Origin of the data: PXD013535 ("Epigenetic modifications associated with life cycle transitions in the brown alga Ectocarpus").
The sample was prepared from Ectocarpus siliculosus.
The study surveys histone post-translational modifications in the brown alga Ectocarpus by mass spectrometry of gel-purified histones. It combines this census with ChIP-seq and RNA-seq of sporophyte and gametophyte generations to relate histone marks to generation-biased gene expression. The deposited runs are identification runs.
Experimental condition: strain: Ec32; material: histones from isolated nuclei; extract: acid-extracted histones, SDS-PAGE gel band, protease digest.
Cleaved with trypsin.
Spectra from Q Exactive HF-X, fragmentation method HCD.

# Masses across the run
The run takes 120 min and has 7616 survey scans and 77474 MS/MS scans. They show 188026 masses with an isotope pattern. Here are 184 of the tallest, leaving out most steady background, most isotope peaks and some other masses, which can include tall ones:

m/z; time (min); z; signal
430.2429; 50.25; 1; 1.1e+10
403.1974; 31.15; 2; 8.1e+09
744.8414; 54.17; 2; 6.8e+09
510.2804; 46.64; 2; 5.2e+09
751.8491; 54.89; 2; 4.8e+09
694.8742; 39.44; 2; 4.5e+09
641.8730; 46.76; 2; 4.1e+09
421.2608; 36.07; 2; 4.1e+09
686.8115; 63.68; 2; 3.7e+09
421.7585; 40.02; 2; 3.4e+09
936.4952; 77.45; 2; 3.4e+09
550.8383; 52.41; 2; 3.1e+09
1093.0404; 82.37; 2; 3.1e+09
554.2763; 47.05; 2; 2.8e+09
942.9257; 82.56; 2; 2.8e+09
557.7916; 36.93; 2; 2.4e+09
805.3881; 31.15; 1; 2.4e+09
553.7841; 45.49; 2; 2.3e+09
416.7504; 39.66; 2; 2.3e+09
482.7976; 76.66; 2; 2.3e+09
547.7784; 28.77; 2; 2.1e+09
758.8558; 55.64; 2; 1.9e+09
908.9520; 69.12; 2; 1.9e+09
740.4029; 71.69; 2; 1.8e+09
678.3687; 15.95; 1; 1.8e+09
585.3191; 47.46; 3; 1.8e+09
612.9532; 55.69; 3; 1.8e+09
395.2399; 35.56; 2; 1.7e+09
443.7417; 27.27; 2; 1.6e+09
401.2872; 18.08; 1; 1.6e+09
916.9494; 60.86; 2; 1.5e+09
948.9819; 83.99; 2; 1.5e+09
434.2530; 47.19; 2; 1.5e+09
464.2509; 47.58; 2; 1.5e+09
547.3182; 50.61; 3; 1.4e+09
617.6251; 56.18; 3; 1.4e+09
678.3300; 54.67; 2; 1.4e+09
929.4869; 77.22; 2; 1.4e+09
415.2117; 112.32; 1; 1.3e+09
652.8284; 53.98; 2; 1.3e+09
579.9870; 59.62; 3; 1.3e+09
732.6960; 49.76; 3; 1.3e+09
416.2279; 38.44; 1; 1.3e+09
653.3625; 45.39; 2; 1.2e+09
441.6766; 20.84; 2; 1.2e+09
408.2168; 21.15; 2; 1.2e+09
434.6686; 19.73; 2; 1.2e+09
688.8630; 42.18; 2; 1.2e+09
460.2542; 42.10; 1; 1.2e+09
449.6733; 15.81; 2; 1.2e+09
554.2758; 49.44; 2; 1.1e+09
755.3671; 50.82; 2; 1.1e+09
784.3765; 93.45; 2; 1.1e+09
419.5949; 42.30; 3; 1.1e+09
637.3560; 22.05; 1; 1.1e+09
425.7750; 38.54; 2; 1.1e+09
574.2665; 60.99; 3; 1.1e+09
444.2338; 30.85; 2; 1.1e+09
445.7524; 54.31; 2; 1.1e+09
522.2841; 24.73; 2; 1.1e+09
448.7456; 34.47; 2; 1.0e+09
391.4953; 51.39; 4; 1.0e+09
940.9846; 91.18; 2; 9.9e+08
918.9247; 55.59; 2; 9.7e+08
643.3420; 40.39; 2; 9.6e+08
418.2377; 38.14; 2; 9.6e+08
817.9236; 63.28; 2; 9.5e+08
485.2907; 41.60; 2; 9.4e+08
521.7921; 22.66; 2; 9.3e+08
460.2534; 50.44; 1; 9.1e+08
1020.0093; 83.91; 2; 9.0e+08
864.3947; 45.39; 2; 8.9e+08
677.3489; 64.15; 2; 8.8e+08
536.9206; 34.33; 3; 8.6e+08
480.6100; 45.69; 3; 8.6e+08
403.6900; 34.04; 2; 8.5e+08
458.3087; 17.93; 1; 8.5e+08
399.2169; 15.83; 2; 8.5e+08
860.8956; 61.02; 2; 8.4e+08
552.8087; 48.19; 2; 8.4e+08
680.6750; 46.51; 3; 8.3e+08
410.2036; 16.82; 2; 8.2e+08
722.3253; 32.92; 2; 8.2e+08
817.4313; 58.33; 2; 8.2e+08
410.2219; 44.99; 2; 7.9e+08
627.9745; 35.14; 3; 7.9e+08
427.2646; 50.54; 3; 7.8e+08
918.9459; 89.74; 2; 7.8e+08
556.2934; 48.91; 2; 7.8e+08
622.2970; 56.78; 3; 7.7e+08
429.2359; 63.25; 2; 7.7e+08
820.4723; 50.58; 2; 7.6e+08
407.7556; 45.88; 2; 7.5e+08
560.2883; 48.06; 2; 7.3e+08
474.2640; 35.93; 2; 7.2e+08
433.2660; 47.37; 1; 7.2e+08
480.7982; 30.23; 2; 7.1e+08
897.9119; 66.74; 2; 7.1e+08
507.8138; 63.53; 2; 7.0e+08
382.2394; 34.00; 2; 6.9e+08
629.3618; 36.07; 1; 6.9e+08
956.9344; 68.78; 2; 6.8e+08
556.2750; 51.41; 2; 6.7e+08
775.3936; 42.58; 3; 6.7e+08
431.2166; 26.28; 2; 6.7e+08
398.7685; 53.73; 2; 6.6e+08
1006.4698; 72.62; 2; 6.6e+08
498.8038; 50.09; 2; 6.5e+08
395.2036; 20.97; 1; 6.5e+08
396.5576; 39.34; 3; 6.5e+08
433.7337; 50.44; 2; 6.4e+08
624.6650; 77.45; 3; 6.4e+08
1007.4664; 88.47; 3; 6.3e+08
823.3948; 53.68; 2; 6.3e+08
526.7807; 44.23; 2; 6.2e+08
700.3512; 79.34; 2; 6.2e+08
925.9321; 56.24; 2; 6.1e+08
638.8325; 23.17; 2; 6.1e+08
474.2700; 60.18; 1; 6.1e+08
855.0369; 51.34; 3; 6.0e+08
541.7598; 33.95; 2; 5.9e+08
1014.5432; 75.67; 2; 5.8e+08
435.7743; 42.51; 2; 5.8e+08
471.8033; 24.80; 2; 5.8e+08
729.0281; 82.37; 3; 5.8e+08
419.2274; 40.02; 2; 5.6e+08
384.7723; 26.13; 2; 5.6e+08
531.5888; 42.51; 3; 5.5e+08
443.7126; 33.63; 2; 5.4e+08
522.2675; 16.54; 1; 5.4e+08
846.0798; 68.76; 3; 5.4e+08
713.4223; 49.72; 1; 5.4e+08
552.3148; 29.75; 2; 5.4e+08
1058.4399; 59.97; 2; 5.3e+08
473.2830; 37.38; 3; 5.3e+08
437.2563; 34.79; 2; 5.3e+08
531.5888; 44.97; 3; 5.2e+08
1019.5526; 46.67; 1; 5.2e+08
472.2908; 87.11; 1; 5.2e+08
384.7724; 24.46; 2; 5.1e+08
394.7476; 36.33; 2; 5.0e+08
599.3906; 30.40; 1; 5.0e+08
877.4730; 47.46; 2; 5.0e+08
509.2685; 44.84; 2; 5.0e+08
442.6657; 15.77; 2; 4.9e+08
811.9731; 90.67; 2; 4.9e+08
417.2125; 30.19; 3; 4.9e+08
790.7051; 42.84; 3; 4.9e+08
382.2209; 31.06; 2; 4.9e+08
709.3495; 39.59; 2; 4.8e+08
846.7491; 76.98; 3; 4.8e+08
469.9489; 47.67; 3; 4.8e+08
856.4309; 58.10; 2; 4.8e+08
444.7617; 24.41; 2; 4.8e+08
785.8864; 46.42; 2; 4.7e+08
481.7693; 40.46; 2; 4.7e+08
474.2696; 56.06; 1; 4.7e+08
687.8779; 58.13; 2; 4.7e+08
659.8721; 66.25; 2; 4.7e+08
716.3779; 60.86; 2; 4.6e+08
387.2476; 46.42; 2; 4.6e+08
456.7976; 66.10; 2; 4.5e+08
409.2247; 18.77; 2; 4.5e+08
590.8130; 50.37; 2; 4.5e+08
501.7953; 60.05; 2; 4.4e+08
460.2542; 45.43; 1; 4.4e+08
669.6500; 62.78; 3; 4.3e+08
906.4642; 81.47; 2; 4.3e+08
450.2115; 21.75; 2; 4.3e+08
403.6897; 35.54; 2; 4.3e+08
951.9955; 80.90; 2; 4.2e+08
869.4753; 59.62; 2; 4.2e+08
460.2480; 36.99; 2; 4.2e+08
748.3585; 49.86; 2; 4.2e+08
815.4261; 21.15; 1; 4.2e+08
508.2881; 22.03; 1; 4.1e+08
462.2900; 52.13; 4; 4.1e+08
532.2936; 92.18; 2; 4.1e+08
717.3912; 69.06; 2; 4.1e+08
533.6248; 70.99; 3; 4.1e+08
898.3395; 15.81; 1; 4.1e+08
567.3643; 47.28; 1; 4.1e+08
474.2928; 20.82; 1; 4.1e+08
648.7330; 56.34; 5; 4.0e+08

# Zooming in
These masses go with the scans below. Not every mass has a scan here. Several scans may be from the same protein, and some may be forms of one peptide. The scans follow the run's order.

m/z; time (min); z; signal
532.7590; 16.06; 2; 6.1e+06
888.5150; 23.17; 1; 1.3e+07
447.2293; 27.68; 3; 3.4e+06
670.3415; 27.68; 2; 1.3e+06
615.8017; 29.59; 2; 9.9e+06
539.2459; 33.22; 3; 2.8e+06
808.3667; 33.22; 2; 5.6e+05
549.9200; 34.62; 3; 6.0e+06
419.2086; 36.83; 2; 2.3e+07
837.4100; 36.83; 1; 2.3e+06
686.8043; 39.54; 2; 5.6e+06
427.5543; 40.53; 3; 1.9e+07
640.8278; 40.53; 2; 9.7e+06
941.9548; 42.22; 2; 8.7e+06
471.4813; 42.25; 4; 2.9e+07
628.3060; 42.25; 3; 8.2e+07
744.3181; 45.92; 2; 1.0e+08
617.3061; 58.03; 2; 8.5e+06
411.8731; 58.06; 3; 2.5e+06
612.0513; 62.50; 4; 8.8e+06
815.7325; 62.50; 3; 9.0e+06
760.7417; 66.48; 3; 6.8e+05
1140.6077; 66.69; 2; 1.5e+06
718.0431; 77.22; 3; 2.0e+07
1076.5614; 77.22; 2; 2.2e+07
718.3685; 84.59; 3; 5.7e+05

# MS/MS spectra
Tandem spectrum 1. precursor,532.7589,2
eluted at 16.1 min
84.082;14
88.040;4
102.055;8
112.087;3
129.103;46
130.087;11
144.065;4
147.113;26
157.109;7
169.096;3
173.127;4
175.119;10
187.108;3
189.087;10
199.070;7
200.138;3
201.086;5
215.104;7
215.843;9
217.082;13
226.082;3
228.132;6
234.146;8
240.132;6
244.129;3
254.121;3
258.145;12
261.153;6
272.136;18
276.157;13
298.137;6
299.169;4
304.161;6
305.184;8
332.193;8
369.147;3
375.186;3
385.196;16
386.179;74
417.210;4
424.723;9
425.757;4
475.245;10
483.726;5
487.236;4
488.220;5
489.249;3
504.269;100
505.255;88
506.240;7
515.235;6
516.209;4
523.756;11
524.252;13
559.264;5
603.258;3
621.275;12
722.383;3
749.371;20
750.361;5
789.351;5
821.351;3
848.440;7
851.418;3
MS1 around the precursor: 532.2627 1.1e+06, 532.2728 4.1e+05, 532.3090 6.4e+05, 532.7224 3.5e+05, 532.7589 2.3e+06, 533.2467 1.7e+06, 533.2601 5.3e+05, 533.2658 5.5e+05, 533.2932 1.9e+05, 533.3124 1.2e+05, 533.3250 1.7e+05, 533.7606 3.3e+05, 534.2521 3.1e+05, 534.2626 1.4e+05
Proposed peptide: DTVKDTEEK - almost certain, 99%
Identified fragments: 147.11 y1; 276.16 y2; 506.24 y4; 621.28 y5; 749.37 y6; 375.19 y6++; 848.44 y7; 424.72 y7++; 475.25 y8++; 217.08 b2; 559.26 b5; 789.35 b7; 129.10 y1-H2O; 130.09 y1-NH3; 258.15 y2-H2O; 603.26 y5-H2O; 199.07 b2-H2O; 298.14 b3-H2O; 386.18 b7-H2O++; 88.04 a1; 189.09 a2; 523.76 parent-H2O++; 524.25 parent-NH3++; 84.08 imm(K-NH3); 102.06 imm(E)

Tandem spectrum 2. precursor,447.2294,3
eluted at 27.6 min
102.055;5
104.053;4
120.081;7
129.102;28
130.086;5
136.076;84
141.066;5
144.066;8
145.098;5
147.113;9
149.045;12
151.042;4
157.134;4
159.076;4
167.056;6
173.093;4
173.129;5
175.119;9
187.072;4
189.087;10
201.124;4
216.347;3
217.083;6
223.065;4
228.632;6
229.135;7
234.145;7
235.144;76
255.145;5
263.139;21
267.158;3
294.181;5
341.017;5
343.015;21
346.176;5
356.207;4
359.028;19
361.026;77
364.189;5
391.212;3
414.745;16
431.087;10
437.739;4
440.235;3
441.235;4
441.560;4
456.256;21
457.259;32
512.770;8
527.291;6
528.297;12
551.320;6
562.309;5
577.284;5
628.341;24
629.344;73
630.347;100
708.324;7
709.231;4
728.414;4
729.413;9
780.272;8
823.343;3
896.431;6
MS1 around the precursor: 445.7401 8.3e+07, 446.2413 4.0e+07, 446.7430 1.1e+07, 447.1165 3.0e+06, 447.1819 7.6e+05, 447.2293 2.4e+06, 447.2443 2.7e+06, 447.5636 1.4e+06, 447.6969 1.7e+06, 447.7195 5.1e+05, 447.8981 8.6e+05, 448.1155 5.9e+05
Against scan 1, this peptide measures about 275.16 Da heavier. Shared peaks include scan 1's b2 and y1. Moved by the same mass, divided by the ion's charge: that scan's y2 to 551.32 (y4 here), y5 to 896.43 (y7 here), y6++ to 512.77 (y8++ here), y7++ to 562.31 (y9++ here).
Proposed peptide: DTVKDTEEKFK - highly likely, 90%
Identified fragments: 147.11 y1; 294.18 y2; 551.32 y4; 391.21 y6++; 896.43 y7; 512.77 y8++; 562.31 y9++; 217.08 b2; 129.10 y1-H2O; 130.09 y1-NH3; 267.16 y4-H2O++; 189.09 a2; 441.56 parent-NH3+++; 102.06 imm(E); 120.08 imm(F)

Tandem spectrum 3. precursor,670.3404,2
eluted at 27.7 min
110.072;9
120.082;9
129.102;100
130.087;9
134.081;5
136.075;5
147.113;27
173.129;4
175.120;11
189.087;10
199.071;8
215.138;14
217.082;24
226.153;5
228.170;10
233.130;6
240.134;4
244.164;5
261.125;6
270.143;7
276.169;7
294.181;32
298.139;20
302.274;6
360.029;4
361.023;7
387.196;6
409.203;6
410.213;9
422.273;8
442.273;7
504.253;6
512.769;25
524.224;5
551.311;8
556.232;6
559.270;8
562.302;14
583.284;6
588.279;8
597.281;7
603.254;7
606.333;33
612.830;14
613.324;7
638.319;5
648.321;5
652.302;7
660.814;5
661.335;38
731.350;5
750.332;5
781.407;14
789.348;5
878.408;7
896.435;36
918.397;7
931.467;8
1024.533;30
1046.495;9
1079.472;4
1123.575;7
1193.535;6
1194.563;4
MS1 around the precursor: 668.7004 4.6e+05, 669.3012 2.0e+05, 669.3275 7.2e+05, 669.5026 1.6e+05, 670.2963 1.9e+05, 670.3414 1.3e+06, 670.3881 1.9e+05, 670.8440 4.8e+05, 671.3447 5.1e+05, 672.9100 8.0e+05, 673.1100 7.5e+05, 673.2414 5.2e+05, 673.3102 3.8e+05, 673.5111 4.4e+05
Same neutral mass as scan 2, at another charge and at about the same time. Recurring here: that scan's b2, y1, y2, y4, y7, y8++ and y9++.
Proposed peptide: DTVKDTEEKFK - almost certain, 99%
Identified fragments: 147.11 y1; 294.18 y2; 422.27 y3; 551.31 y4; 781.41 y6; 896.44 y7; 1024.53 y8; 512.77 y8++; 562.30 y9++; 612.83 y10++; 217.08 b2; 559.27 b5; 789.35 b7; 918.40 b8; 1046.50 b9; 597.28 b10++; 129.10 y1-H2O; 130.09 y1-NH3; 276.17 y2-H2O; 504.25 y8-NH3++; 199.07 b2-H2O; 298.14 b3-H2O; 588.28 b10-H2O++; 189.09 a2; 661.34 parent-H2O++; 228.17 int. VK; 120.08 imm(F)

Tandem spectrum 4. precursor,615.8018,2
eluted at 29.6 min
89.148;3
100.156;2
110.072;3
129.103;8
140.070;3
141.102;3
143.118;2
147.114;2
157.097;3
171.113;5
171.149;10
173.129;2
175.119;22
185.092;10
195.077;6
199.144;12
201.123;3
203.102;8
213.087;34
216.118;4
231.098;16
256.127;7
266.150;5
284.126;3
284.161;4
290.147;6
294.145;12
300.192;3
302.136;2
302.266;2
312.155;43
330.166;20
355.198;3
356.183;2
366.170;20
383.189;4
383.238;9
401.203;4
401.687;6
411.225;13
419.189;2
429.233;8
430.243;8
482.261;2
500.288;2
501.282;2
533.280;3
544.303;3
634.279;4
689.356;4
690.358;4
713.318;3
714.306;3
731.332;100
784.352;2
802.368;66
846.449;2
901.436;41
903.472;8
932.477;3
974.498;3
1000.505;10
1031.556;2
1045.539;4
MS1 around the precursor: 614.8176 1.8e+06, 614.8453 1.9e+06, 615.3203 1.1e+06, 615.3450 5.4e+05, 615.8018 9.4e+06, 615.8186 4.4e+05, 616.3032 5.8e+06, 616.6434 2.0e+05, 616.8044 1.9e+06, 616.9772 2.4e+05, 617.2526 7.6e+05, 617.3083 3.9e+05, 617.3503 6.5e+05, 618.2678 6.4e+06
Proposed peptide: ETVVAPTNEDR - almost certain, 99%
Identified fragments: 175.12 y1; 290.15 y2; 419.19 y3; 634.28 y5; 731.33 y6; 366.17 y6++; 802.37 y7; 401.69 y7++; 901.44 y8; 1000.51 y9; 231.10 b2; 330.17 b3; 429.23 b4; 713.32 y6-H2O; 714.31 y6-NH3; 784.35 y7-H2O; 213.09 b2-H2O; 312.16 b3-H2O; 411.23 b4-H2O; 482.26 b5-H2O; 203.10 a2; 143.12 int. VA-CO; 171.11 int. VA; 171.15 int. VV-CO; 173.13 int. TV-CO; 199.14 int. VV; 201.12 int. TV; 300.19 int. TVV

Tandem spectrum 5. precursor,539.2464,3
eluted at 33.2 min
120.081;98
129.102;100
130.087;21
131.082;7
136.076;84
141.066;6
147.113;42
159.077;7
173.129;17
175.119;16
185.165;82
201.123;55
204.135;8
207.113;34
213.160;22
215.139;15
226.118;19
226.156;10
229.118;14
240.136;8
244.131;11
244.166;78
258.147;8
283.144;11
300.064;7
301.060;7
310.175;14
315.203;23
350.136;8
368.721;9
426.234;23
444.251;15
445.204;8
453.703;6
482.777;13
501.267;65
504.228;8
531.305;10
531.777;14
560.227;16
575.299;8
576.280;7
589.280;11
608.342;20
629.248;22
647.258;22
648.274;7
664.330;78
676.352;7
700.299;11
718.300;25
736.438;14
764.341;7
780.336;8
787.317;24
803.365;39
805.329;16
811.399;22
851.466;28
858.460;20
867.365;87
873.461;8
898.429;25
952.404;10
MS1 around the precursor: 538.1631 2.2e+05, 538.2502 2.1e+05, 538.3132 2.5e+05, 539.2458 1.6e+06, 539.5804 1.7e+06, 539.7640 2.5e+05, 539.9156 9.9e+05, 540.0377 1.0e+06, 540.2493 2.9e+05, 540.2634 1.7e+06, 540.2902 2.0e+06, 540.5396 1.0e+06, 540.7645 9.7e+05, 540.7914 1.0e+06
Proposed peptide: KDGGSDSASFYGEAPK - almost certain, 99%
Identified fragments: 147.11 y1; 244.17 y2; 315.20 y3; 501.27 y5; 664.33 y6; 811.40 y7; 898.43 y8; 244.13 b2; 445.20 b5; 560.23 b6; 647.26 b7; 718.30 b8; 805.33 b9; 952.40 b10; 129.10 y1-H2O; 130.09 y1-NH3; 226.16 y2-H2O; 426.23 y4-H2O; 226.12 b2-H2O; 629.25 b7-H2O; 787.32 b9-H2O; 131.08 int. SA-CO; 141.07 int. SA-H2O; 159.08 int. SA; 350.14 int. YGE; 120.08 imm(F); 136.08 imm(Y)

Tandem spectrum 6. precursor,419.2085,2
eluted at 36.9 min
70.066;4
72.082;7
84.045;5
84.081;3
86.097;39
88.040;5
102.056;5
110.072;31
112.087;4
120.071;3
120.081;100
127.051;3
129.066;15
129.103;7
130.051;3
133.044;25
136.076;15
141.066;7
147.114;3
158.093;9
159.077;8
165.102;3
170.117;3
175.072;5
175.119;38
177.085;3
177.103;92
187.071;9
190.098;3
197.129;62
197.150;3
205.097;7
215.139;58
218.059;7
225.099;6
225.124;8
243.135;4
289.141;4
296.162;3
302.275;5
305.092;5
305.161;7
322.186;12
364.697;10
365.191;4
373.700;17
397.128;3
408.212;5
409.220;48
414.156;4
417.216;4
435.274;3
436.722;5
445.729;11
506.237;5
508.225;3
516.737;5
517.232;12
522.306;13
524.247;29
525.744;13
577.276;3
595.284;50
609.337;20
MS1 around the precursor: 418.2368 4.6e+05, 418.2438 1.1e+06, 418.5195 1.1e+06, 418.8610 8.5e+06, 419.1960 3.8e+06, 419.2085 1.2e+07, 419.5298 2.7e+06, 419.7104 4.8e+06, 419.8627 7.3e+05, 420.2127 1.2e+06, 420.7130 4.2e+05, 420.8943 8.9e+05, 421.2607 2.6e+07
Proposed peptide: EIADSFR - almost certain, 98%
Identified fragments: 175.12 y1; 322.19 y2; 409.22 y3; 524.25 y4; 595.28 y5; 243.14 b2; 158.09 y1-NH3; 305.16 y2-NH3; 506.24 y4-H2O; 577.28 y5-H2O; 289.14 y5-H2O++; 225.12 b2-H2O; 296.16 b3-H2O; 102.06 a1; 215.14 a2; 159.08 int. AD-CO; 187.07 int. AD; 84.05 imm(E-H2O); 86.10 imm(L/I); 88.04 imm(D); 112.09 imm(R-NH3); 120.08 imm(F)

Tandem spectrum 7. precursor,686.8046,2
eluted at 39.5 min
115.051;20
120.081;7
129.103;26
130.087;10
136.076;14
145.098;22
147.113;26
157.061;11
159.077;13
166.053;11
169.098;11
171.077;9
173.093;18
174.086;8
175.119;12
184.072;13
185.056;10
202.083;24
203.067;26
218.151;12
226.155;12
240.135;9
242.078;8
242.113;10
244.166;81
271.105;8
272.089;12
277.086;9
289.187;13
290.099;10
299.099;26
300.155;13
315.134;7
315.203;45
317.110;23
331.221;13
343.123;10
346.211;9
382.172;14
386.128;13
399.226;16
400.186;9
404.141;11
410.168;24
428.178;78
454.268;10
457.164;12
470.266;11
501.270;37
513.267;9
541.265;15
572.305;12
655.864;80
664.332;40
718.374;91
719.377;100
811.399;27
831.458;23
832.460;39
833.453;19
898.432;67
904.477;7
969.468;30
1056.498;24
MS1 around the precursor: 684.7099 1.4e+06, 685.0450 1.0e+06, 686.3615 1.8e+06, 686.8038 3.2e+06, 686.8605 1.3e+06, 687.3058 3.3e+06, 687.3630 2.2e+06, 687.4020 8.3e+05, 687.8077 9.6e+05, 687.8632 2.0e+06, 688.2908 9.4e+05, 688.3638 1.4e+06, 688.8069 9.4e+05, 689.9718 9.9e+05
Compared with scan 5, the neutral mass is about 243.12 Da lighter. Recurring here: that scan's y1, y2, y3, y5, y6, y7 and y8. Moved by the same mass: scan 5's b5 to 202.08 (b3 here), b6 to 317.11 (b4 here), b7 to 404.14 (b5 here).
Proposed peptide: GGSDSASFYGEAPK - almost certain, 99%
Identified fragments: 147.11 y1; 244.17 y2; 315.20 y3; 501.27 y5; 664.33 y6; 811.40 y7; 898.43 y8; 969.47 y9; 1056.50 y10; 115.05 b2; 202.08 b3; 317.11 b4; 404.14 b5; 129.10 y1-H2O; 130.09 y1-NH3; 226.16 y2-H2O; 184.07 b3-H2O; 299.10 b4-H2O; 386.13 b5-H2O; 457.16 b6-H2O; 174.09 a3; 272.09 int. SDS-H2O; 290.10 int. SDS; 120.08 imm(F); 136.08 imm(Y)

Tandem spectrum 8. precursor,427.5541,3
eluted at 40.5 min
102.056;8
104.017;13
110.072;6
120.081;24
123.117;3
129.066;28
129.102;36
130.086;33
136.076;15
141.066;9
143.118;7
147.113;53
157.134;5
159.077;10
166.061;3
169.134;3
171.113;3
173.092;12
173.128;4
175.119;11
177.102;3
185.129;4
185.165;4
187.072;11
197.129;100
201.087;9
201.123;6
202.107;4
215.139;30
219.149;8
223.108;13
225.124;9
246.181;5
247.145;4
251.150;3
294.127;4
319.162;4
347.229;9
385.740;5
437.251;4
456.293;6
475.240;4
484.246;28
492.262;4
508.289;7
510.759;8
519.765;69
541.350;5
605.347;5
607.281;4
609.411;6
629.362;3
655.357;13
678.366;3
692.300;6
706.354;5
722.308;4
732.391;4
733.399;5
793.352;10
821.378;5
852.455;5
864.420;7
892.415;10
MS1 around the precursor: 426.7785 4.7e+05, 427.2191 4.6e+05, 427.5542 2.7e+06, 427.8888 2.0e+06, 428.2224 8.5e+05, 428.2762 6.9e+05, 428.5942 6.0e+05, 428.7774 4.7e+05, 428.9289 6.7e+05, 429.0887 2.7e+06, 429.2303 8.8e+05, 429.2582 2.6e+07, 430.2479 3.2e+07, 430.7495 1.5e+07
Proposed peptide: EIADSFRDTVK - almost certain, 99%
Identified fragments: 147.11 y1; 246.18 y2; 347.23 y3; 852.46 y7; 484.25 y8++; 519.77 y9++; 129.10 y1-H2O; 130.09 y1-NH3; 475.24 y8-H2O++; 510.76 y9-H2O++; 225.12 b2-H2O; 102.06 a1; 215.14 a2; 120.08 imm(F)

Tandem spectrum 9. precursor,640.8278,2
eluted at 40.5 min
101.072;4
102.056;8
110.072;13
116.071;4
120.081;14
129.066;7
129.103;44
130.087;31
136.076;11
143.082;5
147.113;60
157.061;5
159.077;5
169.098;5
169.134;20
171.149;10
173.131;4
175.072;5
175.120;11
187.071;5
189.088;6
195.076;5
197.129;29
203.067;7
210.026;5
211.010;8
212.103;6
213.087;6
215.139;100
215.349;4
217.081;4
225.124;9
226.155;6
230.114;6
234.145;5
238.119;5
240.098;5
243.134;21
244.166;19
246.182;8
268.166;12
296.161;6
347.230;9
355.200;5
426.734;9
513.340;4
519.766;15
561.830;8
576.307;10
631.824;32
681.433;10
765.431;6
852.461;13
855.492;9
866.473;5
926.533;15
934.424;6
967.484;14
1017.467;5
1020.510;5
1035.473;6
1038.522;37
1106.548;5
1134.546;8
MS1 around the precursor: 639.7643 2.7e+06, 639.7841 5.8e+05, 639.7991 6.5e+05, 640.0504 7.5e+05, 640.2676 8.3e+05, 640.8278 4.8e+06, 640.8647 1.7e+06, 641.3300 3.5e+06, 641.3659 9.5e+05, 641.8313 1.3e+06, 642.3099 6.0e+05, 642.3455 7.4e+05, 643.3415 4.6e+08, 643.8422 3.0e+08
Same neutral mass as scan 8, at another charge and at about the same time. The peaks in common include scan 8's y1, y2, y3, y7 and y9++.
Proposed peptide: EIADSFRDTVK - almost certain, 99%
Identified fragments: 147.11 y1; 246.18 y2; 347.23 y3; 765.43 y6; 852.46 y7; 426.73 y7++; 967.48 y8; 1038.52 y9; 519.77 y9++; 576.31 y10++; 243.13 b2; 934.42 b8; 1035.47 b9; 1134.55 b10; 129.10 y1-H2O; 130.09 y1-NH3; 1020.51 y9-H2O; 225.12 b2-H2O; 296.16 b3-H2O; 1017.47 b9-H2O; 102.06 a1; 215.14 a2; 1106.55 a10; 631.82 parent-H2O++; 159.08 int. AD-CO; 175.07 int. DS-CO; 187.07 int. AD; 189.09 int. DT-CO; 203.07 int. DS; 217.08 int. DT; 120.08 imm(F)

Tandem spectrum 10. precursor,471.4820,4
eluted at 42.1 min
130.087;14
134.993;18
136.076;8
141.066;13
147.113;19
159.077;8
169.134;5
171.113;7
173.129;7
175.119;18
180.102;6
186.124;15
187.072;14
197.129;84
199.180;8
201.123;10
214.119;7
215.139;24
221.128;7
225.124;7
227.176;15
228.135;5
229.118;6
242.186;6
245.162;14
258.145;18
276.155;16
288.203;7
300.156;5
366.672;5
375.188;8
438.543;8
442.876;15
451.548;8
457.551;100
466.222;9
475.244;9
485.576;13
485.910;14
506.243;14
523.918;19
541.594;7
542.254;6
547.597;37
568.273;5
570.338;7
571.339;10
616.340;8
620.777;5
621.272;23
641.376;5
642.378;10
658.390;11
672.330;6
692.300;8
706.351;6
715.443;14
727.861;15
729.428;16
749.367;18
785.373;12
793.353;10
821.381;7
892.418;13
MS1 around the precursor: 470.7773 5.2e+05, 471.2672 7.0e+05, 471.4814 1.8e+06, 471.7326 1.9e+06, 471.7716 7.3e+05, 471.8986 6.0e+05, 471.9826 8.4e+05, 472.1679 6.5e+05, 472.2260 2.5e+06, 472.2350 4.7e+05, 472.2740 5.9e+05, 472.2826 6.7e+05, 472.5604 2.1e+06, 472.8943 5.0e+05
Relative to scan 1, the neutral mass is about 818.40 Da heavier. Shared peaks include that scan's y1, y2, y4, y5, y6, y6++ and y8++.
Proposed peptide: EIADSFRDTVKDTEEK - almost certain, 99%
Identified fragments: 147.11 y1; 276.16 y2; 506.24 y4; 621.27 y5; 749.37 y6; 375.19 y6++; 475.24 y8++; 727.86 y12++; 485.58 y12+++; 785.37 y13++; 523.92 y13+++; 547.60 y14+++; 130.09 y1-NH3; 258.15 y2-H2O; 366.67 y6-NH3++; 225.12 b2-H2O; 215.14 a2; 300.16 int. IAD; 485.91 y12+++ isotope

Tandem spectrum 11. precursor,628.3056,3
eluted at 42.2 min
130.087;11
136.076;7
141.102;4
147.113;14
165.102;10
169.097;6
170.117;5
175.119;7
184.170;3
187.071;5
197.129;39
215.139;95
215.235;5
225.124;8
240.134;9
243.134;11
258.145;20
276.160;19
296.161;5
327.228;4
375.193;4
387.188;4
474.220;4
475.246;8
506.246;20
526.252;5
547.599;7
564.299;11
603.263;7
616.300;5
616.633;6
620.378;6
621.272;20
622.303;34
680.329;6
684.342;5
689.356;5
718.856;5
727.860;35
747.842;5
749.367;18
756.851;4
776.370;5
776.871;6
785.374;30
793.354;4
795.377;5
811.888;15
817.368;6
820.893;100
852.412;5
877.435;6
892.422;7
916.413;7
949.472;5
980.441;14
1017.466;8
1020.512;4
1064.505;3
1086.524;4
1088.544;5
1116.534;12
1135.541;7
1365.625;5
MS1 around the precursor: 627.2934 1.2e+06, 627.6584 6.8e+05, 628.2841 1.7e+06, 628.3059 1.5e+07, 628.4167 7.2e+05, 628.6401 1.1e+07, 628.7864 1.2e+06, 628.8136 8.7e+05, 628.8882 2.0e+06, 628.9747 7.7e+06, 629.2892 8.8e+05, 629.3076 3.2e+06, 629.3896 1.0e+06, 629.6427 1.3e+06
The same neutral mass as scan 10, at another charge and at about the same time. Shared peaks include scan 10's y1, y4, y5, y6, y8++, y12++, y13++ and y14+++.
Proposed peptide: EIADSFRDTVKDTEEK - almost certain, 99%
Identified fragments: 147.11 y1; 506.25 y4; 621.27 y5; 749.37 y6; 475.25 y8++; 1064.51 y9; 684.34 y11++; 727.86 y12++; 785.37 y13++; 820.89 y14++; 547.60 y14+++; 877.44 y15++; 243.13 b2; 130.09 y1-NH3; 258.15 y2-H2O; 387.19 y3-H2O; 603.26 y5-H2O; 718.86 y12-H2O++; 776.37 y13-H2O++; 811.89 y14-H2O++; 225.12 b2-H2O; 296.16 b3-H2O; 916.41 b8-H2O; 1017.47 b9-H2O; 1116.53 b10-H2O; 680.33 b12-H2O++; 795.38 b14-H2O++; 215.14 a2; 622.30 parent-H2O+++; 187.07 int. AD; 474.22 int. KDTE; 776.87 y13-H2O++ isotope

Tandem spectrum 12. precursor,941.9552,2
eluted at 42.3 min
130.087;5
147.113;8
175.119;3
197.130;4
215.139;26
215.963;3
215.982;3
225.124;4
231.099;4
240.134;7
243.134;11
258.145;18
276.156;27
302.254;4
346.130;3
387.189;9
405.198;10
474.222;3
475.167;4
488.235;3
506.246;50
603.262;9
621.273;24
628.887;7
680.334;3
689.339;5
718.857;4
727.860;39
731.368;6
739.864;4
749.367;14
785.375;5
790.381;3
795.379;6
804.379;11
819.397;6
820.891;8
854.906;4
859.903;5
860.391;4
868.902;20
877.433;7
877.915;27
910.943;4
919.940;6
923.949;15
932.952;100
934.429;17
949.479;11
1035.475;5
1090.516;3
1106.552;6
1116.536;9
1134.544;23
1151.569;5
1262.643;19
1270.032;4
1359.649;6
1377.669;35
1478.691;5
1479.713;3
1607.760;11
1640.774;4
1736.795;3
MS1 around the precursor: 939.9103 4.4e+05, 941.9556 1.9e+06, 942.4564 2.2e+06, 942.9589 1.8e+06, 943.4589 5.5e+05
Same neutral mass as scan 11, at another charge and at about the same time. Recurring here: that scan's y1, y4, y5, y6, y12++, y13++, y14++ and y15++.
Proposed peptide: EIADSFRDTVKDTEEK - almost certain, 99%
Identified fragments: 147.11 y1; 276.16 y2; 405.20 y3; 506.25 y4; 621.27 y5; 749.37 y6; 949.48 y8; 727.86 y12++; 785.38 y13++; 1640.77 y14; 820.89 y14++; 877.43 y15++; 243.13 b2; 819.40 b7; 934.43 b8; 1035.48 b9; 1134.54 b10; 1262.64 b11; 1377.67 b12; 689.34 b12++; 739.86 b13++; 1607.76 b14; 804.38 b14++; 1736.80 b15; 868.90 b15++; 130.09 y1-NH3; 258.15 y2-H2O; 387.19 y3-H2O; 488.24 y4-H2O; 603.26 y5-H2O; 718.86 y12-H2O++; 225.12 b2-H2O; 1116.54 b10-H2O; 1359.65 b12-H2O; 680.33 b12-H2O++; 795.38 b14-H2O++; 859.90 b15-H2O++; 860.39 b15-NH3++; 215.14 a2; 1106.55 a10; 932.95 parent-H2O++; 231.10 int. TE; 474.22 int. KDTE; 475.17 int. DTEE

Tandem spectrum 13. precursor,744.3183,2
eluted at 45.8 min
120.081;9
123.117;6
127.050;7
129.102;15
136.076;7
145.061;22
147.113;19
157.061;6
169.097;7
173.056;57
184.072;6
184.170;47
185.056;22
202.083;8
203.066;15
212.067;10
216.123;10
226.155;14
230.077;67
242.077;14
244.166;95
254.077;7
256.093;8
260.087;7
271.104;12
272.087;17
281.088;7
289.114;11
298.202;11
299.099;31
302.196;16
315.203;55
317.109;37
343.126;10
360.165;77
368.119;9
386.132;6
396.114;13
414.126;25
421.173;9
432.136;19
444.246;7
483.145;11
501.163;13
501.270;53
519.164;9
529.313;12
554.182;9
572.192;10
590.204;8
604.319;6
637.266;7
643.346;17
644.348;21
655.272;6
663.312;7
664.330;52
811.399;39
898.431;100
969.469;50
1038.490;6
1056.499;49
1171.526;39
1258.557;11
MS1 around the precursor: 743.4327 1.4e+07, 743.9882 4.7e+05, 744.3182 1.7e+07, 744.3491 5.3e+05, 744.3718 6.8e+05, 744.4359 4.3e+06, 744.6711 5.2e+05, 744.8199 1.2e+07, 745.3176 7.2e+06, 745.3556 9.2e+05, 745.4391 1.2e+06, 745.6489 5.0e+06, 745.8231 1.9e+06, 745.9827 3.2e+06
Compared with scan 7, the neutral mass is about 115.03 Da heavier. Recurring here: scan 7's y2, y3, y5, y6, y7, y8, y9 and y10. Moved by the same mass: scan 7's b2 to 230.08 (b3 here), b3 to 317.11 (b4 here), b4 to 432.14 (b5 here), b5 to 519.16 (b6 here).
Proposed peptide: DGGSDSASFYGEAPK - almost certain, 99%
Identified fragments: 147.11 y1; 244.17 y2; 315.20 y3; 444.25 y4; 501.27 y5; 664.33 y6; 811.40 y7; 898.43 y8; 969.47 y9; 1056.50 y10; 1171.53 y11; 1258.56 y12; 173.06 b2; 230.08 b3; 317.11 b4; 432.14 b5; 519.16 b6; 590.20 b7; 129.10 y1-H2O; 226.16 y2-H2O; 1038.49 y10-H2O; 212.07 b3-H2O; 299.10 b4-H2O; 414.13 b5-H2O; 501.16 b6-H2O; 572.19 b7-H2O; 145.06 a2; 202.08 a3; 289.11 a4; 169.10 int. AP; 185.06 int. SD-H2O; 203.07 int. SD; 242.08 int. GSD-H2O; 260.09 int. GSD; 421.17 int. YGEA; 120.08 imm(F); 136.08 imm(Y)

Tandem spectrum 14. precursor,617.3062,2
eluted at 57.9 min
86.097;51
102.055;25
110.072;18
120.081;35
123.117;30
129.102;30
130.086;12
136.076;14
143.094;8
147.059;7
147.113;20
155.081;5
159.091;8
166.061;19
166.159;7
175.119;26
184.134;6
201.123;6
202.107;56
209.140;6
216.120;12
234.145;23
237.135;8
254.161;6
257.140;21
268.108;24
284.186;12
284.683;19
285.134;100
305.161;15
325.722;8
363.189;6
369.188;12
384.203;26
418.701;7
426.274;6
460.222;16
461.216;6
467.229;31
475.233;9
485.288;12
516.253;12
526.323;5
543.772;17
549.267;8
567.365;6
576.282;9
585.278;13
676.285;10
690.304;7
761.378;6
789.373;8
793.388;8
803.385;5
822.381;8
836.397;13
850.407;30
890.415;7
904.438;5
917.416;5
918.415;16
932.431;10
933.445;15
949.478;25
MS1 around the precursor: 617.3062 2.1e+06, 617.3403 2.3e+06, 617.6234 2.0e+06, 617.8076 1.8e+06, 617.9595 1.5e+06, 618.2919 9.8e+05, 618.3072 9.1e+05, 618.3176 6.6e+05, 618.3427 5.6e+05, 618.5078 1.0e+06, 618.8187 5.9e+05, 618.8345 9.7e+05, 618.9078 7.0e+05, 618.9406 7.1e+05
Proposed peptide: FHVGPFWESK - almost certain, 99%
Identified fragments: 147.11 y1; 234.15 y2; 363.19 y3; 549.27 y4; 793.39 y6; 850.41 y7; 949.48 y8; 543.77 y9++; 285.13 b2; 384.20 b3; 129.10 y1-H2O; 130.09 y1-NH3; 257.14 a2; 102.06 imm(E); 110.07 imm(H); 120.08 imm(F); 159.09 imm(W)

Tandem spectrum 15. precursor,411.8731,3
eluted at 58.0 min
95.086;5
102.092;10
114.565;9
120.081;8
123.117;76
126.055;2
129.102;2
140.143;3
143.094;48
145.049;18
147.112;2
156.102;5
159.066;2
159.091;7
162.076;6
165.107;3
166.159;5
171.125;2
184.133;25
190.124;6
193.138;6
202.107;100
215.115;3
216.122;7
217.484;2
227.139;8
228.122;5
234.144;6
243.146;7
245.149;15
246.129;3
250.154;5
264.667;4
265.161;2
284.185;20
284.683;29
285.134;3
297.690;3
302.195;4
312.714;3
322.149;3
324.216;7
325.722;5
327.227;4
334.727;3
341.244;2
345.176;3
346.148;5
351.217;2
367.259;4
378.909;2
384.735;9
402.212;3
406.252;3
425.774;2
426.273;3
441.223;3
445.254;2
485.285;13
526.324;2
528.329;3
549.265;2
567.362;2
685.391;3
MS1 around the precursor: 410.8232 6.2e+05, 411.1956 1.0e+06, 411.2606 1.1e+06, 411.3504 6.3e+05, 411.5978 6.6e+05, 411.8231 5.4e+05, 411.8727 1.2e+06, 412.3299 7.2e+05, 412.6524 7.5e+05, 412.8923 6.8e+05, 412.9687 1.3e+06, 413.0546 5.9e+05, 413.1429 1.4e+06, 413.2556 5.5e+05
The same neutral mass as scan 14, in a different charge state and at about the same time. The peaks in common include that scan's b2, y1, y2 and y4.
Proposed peptide: FHVGPFWESK - highly likely, 90%
Identified fragments: 147.11 y1; 234.14 y2; 549.27 y4; 285.13 b2; 441.22 b4; 129.10 y1-H2O; 345.18 y3-H2O; 120.08 imm(F); 159.09 imm(W)

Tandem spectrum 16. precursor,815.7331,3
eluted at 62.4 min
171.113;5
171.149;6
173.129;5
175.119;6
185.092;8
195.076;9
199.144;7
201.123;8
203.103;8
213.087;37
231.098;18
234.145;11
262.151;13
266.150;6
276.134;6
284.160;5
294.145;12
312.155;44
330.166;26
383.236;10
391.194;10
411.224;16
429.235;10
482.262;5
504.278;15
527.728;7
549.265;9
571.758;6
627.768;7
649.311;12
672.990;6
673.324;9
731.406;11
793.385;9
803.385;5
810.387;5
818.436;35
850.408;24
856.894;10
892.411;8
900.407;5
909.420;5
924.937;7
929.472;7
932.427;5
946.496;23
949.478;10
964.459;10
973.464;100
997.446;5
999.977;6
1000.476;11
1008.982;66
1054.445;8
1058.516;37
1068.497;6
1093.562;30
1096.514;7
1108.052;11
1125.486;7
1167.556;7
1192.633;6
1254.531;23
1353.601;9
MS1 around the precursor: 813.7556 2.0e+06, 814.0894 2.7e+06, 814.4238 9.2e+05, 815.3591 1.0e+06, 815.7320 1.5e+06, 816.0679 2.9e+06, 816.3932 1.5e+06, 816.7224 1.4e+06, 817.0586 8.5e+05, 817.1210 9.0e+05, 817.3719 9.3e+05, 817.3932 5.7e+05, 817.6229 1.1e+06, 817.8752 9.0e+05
Compared with scan 14, this peptide measures about 1211.58 Da heavier. The peaks in common include scan 14's y2, y4, y6, y7 and y8.
Proposed peptide: ETVVAPTNEDRFHVGPFWESK - almost certain, 99%
Identified fragments: 234.15 y2; 549.27 y4; 793.39 y6; 850.41 y7; 949.48 y8; 924.94 y15++; 973.46 y16++; 1008.98 y17++; 1058.52 y18++; 1108.05 y19++; 231.10 b2; 330.17 b3; 429.24 b4; 964.46 y16-H2O++; 999.98 y17-H2O++; 1000.48 y17-NH3++; 213.09 b2-H2O; 312.16 b3-H2O; 411.22 b4-H2O; 482.26 b5-H2O; 203.10 a2; 171.11 int. VA; 171.15 int. VV-CO; 173.13 int. TV-CO; 199.14 int. VV; 201.12 int. TV

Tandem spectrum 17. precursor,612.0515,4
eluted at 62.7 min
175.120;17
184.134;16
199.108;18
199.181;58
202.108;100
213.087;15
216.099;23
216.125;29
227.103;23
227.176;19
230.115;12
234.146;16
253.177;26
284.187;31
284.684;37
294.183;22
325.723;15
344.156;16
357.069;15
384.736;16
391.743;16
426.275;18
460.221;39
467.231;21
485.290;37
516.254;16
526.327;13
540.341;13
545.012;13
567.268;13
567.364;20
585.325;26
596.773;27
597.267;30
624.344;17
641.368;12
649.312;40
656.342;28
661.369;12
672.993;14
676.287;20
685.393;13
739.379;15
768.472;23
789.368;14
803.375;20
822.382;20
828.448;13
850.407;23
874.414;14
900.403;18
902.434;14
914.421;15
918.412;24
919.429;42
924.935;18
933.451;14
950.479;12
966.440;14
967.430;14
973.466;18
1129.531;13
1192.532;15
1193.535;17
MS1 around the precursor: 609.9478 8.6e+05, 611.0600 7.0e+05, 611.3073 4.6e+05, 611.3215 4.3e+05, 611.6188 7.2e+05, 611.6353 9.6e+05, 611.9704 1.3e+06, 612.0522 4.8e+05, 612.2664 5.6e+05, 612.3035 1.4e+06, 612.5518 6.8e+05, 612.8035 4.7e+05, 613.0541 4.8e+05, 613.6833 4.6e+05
The same neutral mass as scan 16, at another charge and at about the same time. The peaks in common include scan 16's y2, y7, y15++ and y16++.
Proposed peptide: ETVVAPTNEDRFHVGPFWESK - highly likely, 90%
Identified fragments: 234.15 y2; 850.41 y7; 874.41 y14++; 924.94 y15++; 973.47 y16++; 649.31 y16+++; 672.99 y17+++; 213.09 b2-H2O

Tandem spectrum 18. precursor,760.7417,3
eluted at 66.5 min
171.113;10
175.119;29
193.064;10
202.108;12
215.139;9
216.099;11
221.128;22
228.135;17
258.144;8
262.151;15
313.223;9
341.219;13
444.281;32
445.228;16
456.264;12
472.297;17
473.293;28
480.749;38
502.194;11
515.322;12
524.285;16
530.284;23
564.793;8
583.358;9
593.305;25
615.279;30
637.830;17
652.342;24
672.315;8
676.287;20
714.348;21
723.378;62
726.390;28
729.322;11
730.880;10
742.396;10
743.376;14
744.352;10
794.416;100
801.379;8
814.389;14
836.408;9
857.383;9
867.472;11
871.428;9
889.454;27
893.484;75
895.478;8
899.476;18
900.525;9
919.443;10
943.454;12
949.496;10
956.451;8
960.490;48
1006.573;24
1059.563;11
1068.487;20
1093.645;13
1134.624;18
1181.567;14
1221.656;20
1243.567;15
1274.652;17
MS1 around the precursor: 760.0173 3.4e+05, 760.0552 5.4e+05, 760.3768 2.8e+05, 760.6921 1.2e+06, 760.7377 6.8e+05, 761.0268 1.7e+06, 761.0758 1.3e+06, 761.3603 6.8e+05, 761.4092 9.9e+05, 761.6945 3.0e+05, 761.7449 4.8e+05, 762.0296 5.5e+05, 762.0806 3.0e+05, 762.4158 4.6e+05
Proposed peptide: KVNQNAAYAVSGALVAAQYVSR - almost certain, 99%
Identified fragments: 175.12 y1; 262.15 y2; 524.29 y4; 652.34 y5; 723.38 y6; 794.42 y7; 893.48 y8; 1006.57 y9; 1134.62 y11; 1221.66 y12; 726.39 b7; 889.45 b8; 445.23 b8++; 960.49 b9; 480.75 b9++; 1059.56 b10; 530.28 b10++; 1274.65 b13; 637.83 b13++; 564.79 b11-H2O++; 593.31 b12-H2O++; 171.11 int. AV; 216.10 int. SGA; 258.14 int. AVS; 341.22 int. GALV

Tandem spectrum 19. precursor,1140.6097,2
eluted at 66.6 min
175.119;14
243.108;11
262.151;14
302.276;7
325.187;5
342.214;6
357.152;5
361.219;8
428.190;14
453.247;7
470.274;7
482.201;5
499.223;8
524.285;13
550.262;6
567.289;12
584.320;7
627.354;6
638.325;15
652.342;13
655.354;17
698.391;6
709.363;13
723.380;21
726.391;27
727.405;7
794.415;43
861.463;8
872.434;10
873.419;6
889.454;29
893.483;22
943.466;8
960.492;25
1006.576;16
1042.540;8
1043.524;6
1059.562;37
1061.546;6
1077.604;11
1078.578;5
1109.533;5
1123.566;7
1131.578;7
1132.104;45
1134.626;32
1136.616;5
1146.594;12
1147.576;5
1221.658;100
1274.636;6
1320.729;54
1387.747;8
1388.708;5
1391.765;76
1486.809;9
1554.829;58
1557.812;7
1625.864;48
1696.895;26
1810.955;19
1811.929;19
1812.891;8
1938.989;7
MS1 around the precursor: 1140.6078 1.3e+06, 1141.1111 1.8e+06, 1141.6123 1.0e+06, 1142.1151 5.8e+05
The same neutral mass as scan 18, in a different charge state and at about the same time. The peaks in common include scan 18's y4, y5, y6, y7, y8, y9, y11 and y12.
Proposed peptide: KVNQNAAYAVSGALVAAQYVSR - almost certain, 99%
Identified fragments: 175.12 y1; 262.15 y2; 361.22 y3; 524.29 y4; 652.34 y5; 723.38 y6; 794.42 y7; 893.48 y8; 1006.58 y9; 1077.60 y10; 1134.63 y11; 1221.66 y12; 1320.73 y13; 1391.77 y14; 1554.83 y15; 1625.86 y16; 1696.90 y17; 1810.96 y18; 1938.99 y19; 342.21 b3; 470.27 b4; 584.32 b5; 655.35 b6; 726.39 b7; 889.45 b8; 960.49 b9; 1059.56 b10; 1146.59 b11; 1274.64 b13; 1387.75 b14; 1486.81 b15; 325.19 b3-NH3; 453.25 b4-NH3; 567.29 b5-NH3; 638.33 b6-NH3; 709.36 b7-NH3; 872.43 b8-NH3; 943.47 b9-NH3; 1042.54 b10-NH3; 627.35 a6; 698.39 a7; 861.46 a8; 1132.10 parent-NH3++; 243.11 int. NQ; 357.15 int. NQN; 428.19 int. NQNA

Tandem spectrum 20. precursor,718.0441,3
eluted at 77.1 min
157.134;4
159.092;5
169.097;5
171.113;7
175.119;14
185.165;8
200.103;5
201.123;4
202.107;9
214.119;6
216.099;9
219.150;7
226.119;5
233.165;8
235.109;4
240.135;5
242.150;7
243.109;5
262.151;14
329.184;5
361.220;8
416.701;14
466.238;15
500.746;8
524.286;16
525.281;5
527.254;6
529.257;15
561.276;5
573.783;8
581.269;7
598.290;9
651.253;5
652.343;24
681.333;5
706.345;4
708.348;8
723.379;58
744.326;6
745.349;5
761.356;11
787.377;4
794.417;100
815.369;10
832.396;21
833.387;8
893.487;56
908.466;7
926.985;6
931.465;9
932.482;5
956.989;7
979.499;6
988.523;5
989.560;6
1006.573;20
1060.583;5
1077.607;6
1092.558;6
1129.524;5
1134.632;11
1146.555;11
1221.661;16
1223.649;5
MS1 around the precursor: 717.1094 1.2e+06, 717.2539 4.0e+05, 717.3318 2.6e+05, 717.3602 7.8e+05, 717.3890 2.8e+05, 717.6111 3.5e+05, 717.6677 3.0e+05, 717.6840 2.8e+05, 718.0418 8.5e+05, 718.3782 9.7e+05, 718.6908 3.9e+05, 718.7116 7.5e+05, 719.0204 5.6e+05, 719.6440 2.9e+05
Against scan 18, the neutral mass is about 128.09 Da lighter. The peaks in common include scan 18's y4, y5, y6, y7, y8, y9, y11 and y12. Shifted by that mass: scan 18's b7 to 598.29 (b6 here), b8 to 761.36 (b7 here), b9 to 832.40 (b8 here), b10 to 931.47 (b9 here), b13 to 1146.56 (b12 here).
Proposed peptide: VNQNAAYAVSGALVAAQYVSR - almost certain, 99%
Identified fragments: 175.12 y1; 262.15 y2; 361.22 y3; 524.29 y4; 652.34 y5; 723.38 y6; 794.42 y7; 893.49 y8; 1006.57 y9; 1077.61 y10; 1134.63 y11; 1221.66 y12; 214.12 b2; 527.25 b5; 598.29 b6; 761.36 b7; 832.40 b8; 931.47 b9; 1146.56 b12; 1060.58 y10-NH3; 581.27 b6-NH3; 744.33 b7-NH3; 815.37 b8-NH3; 1129.52 b12-NH3; 171.11 int. AV; 200.10 int. AQ; 216.10 int. SGA; 235.11 int. AY; 242.15 int. GAL; 243.11 int. NQ; 329.18 int. SGAL

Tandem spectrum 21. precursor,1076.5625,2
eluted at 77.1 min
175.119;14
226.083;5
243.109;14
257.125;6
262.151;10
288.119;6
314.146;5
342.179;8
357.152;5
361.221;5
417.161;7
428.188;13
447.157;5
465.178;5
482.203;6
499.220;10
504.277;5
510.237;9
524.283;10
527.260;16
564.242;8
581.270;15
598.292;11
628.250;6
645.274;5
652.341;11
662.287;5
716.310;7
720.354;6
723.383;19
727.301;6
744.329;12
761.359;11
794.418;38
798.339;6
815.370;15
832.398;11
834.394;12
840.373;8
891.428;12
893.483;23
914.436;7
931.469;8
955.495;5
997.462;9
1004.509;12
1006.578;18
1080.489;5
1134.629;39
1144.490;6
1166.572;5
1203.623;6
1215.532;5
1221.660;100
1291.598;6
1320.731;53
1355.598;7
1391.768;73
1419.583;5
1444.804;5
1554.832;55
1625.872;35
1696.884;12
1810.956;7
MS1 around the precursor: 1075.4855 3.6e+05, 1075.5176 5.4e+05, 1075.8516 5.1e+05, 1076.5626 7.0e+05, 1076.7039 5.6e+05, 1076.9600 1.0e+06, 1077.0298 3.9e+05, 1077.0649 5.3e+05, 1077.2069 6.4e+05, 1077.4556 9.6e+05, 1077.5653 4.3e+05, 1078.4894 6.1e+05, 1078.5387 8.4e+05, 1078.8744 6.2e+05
The same neutral mass as scan 20, in a different charge state and at about the same time. Recurring here: that scan's y4, y5, y6, y7, y8, y9, y11 and y12.
Proposed peptide: VNQNAAYAVSGALVAAQYVSR - almost certain, 99%
Identified fragments: 175.12 y1; 262.15 y2; 361.22 y3; 524.28 y4; 652.34 y5; 723.38 y6; 794.42 y7; 893.48 y8; 1006.58 y9; 1134.63 y11; 1221.66 y12; 1320.73 y13; 1391.77 y14; 1554.83 y15; 1625.87 y16; 1810.96 y18; 342.18 b3; 527.26 b5; 598.29 b6; 761.36 b7; 832.40 b8; 931.47 b9; 510.24 b5-NH3; 581.27 b6-NH3; 744.33 b7-NH3; 815.37 b8-NH3; 914.44 b9-NH3; 243.11 int. NQ; 257.13 int. NAA; 314.15 int. QNA; 357.15 int. NQN; 428.19 int. NQNA

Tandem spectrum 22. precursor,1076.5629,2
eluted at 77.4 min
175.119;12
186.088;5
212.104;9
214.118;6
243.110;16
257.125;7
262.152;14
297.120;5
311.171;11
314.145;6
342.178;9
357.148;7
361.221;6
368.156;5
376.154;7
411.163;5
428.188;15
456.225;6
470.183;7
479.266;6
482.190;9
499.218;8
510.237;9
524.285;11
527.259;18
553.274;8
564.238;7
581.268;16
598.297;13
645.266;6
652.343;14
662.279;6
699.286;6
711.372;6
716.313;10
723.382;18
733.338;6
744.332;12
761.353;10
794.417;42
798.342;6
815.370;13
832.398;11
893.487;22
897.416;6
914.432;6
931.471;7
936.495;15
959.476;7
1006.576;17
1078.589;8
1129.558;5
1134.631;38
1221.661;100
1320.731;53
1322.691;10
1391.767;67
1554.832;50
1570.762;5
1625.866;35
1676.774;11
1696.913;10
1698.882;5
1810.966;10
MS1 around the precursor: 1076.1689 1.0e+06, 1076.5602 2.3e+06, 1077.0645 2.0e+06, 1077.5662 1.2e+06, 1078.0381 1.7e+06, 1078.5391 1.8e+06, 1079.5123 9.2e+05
Same neutral mass as scan 20, at another charge and at about the same time. The peaks in common include that scan's y4, y5, y6, y7, y8, y9, y11 and y12.
Proposed peptide: VNQNAAYAVSGALVAAQYVSR - almost certain, 99%
Identified fragments: 175.12 y1; 262.15 y2; 361.22 y3; 524.29 y4; 652.34 y5; 723.38 y6; 794.42 y7; 893.49 y8; 1006.58 y9; 1134.63 y11; 1221.66 y12; 1320.73 y13; 1391.77 y14; 1554.83 y15; 1625.87 y16; 1696.91 y17; 1810.97 y18; 214.12 b2; 342.18 b3; 456.23 b4; 527.26 b5; 598.30 b6; 761.35 b7; 832.40 b8; 931.47 b9; 510.24 b5-NH3; 581.27 b6-NH3; 744.33 b7-NH3; 815.37 b8-NH3; 914.43 b9-NH3; 186.09 int. NA; 243.11 int. NQ; 257.13 int. NAA; 314.15 int. QNA; 428.19 int. NQNA

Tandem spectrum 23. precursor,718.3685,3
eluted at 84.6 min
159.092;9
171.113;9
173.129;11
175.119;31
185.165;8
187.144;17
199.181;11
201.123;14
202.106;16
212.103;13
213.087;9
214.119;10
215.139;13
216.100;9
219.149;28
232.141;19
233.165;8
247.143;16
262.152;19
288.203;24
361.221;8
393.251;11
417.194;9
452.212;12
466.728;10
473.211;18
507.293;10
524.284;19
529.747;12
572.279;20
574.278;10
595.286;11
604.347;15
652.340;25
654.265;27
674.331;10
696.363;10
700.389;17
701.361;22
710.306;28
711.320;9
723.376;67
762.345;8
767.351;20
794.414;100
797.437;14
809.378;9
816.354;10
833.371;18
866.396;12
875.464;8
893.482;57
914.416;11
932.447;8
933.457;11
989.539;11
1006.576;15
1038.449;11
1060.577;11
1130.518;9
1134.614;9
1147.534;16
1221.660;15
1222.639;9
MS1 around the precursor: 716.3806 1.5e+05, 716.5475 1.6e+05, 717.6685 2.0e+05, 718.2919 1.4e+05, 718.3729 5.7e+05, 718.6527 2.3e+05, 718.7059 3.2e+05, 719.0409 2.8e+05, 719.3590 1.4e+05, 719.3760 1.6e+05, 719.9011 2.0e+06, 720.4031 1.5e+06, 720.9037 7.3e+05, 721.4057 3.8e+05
Relative to scan 22, this peptide measures about 0.97 Da heavier. The peaks in common include scan 22's y4, y5, y6, y7, y8, y9, y11 and y12. Moved by the same mass: scan 22's b8 to 833.37, b9 to 932.45.
Proposed peptide: VNQN[Deamidated]AAYAVSGALVAAQYVSR - about even, 60%; else VNQ[Deamidated]NAAYAVSGALVAAQYVSR - less likely, 30%; else VN[Deamidated]QNAAYAVSGALVAAQYVSR - less likely, 5%
Identified fragments (first sequence): 175.12 y1; 262.15 y2; 361.22 y3; 524.28 y4; 652.34 y5; 723.38 y6; 794.41 y7; 893.48 y8; 1006.58 y9; 1134.61 y11; 1221.66 y12; 214.12 b2; 762.35 b7; 833.37 b8; 932.45 b9; 1147.53 b12; 875.46 y8-H2O; 989.54 y9-NH3; 1060.58 y10-NH3; 816.35 b8-NH3; 1130.52 b12-NH3; 171.11 int. AV; 216.10 int. SGA

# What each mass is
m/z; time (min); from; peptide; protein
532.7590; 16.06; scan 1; DTVKDTEEK; Uncharacterized protein (D7FQW4)
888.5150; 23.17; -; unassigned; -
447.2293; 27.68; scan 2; DTVKDTEEKFK; Uncharacterized protein (D7FQW4)
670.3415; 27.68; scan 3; DTVKDTEEKFK; Uncharacterized protein (D7FQW4)
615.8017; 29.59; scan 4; ETVVAPTNEDR; Uncharacterized protein (D7FQW4)
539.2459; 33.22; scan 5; KDGGSDSASFYGEAPK; Uncharacterized protein (D7FQW4)
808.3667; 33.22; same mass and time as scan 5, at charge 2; KDGGSDSASFYGEAPK; Uncharacterized protein (D7FQW4)
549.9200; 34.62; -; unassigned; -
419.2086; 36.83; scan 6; EIADSFR; Uncharacterized protein (D7FQW4)
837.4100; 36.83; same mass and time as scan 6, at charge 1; EIADSFR; Uncharacterized protein (D7FQW4)
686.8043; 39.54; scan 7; GGSDSASFYGEAPK; Uncharacterized protein (D7FQW4)
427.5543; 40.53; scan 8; EIADSFRDTVK; Uncharacterized protein (D7FQW4)
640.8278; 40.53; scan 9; EIADSFRDTVK; Uncharacterized protein (D7FQW4)
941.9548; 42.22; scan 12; EIADSFRDTVKDTEEK; Uncharacterized protein (D7FQW4)
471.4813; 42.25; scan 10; EIADSFRDTVKDTEEK; Uncharacterized protein (D7FQW4)
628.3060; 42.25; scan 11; EIADSFRDTVKDTEEK; Uncharacterized protein (D7FQW4)
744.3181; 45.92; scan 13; DGGSDSASFYGEAPK; Uncharacterized protein (D7FQW4)
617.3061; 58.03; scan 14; FHVGPFWESK; Uncharacterized protein (D7FQW4)
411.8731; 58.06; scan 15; FHVGPFWESK; Uncharacterized protein (D7FQW4)
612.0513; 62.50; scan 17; ETVVAPTNEDRFHVGPFWESK; Uncharacterized protein (D7FQW4)
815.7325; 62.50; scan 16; ETVVAPTNEDRFHVGPFWESK; Uncharacterized protein (D7FQW4)
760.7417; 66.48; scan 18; KVNQNAAYAVSGALVAAQYVSR; Uncharacterized protein (D7FQW4)
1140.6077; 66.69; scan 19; KVNQNAAYAVSGALVAAQYVSR; Uncharacterized protein (D7FQW4)
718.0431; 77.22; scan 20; VNQNAAYAVSGALVAAQYVSR; Uncharacterized protein (D7FQW4)
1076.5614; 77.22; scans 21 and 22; VNQNAAYAVSGALVAAQYVSR; Uncharacterized protein (D7FQW4)
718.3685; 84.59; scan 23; VNQN[Deamidated]AAYAVSGALVAAQYVSR (site uncertain); Uncharacterized protein (D7FQW4)

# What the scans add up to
- Scans 1, 2, 3, 4, 5, 6, 7, 8, 9, 10, 11, 12, 13, 14, 15, 16, 17, 18, 19, 20, 21, 22 and 23: 13 peptides of Uncharacterized protein (Esi_0209_0036, D7FQW4). These scans cover residues 45-60, 67-84, 87-107 and 128-149 of its 214 residues.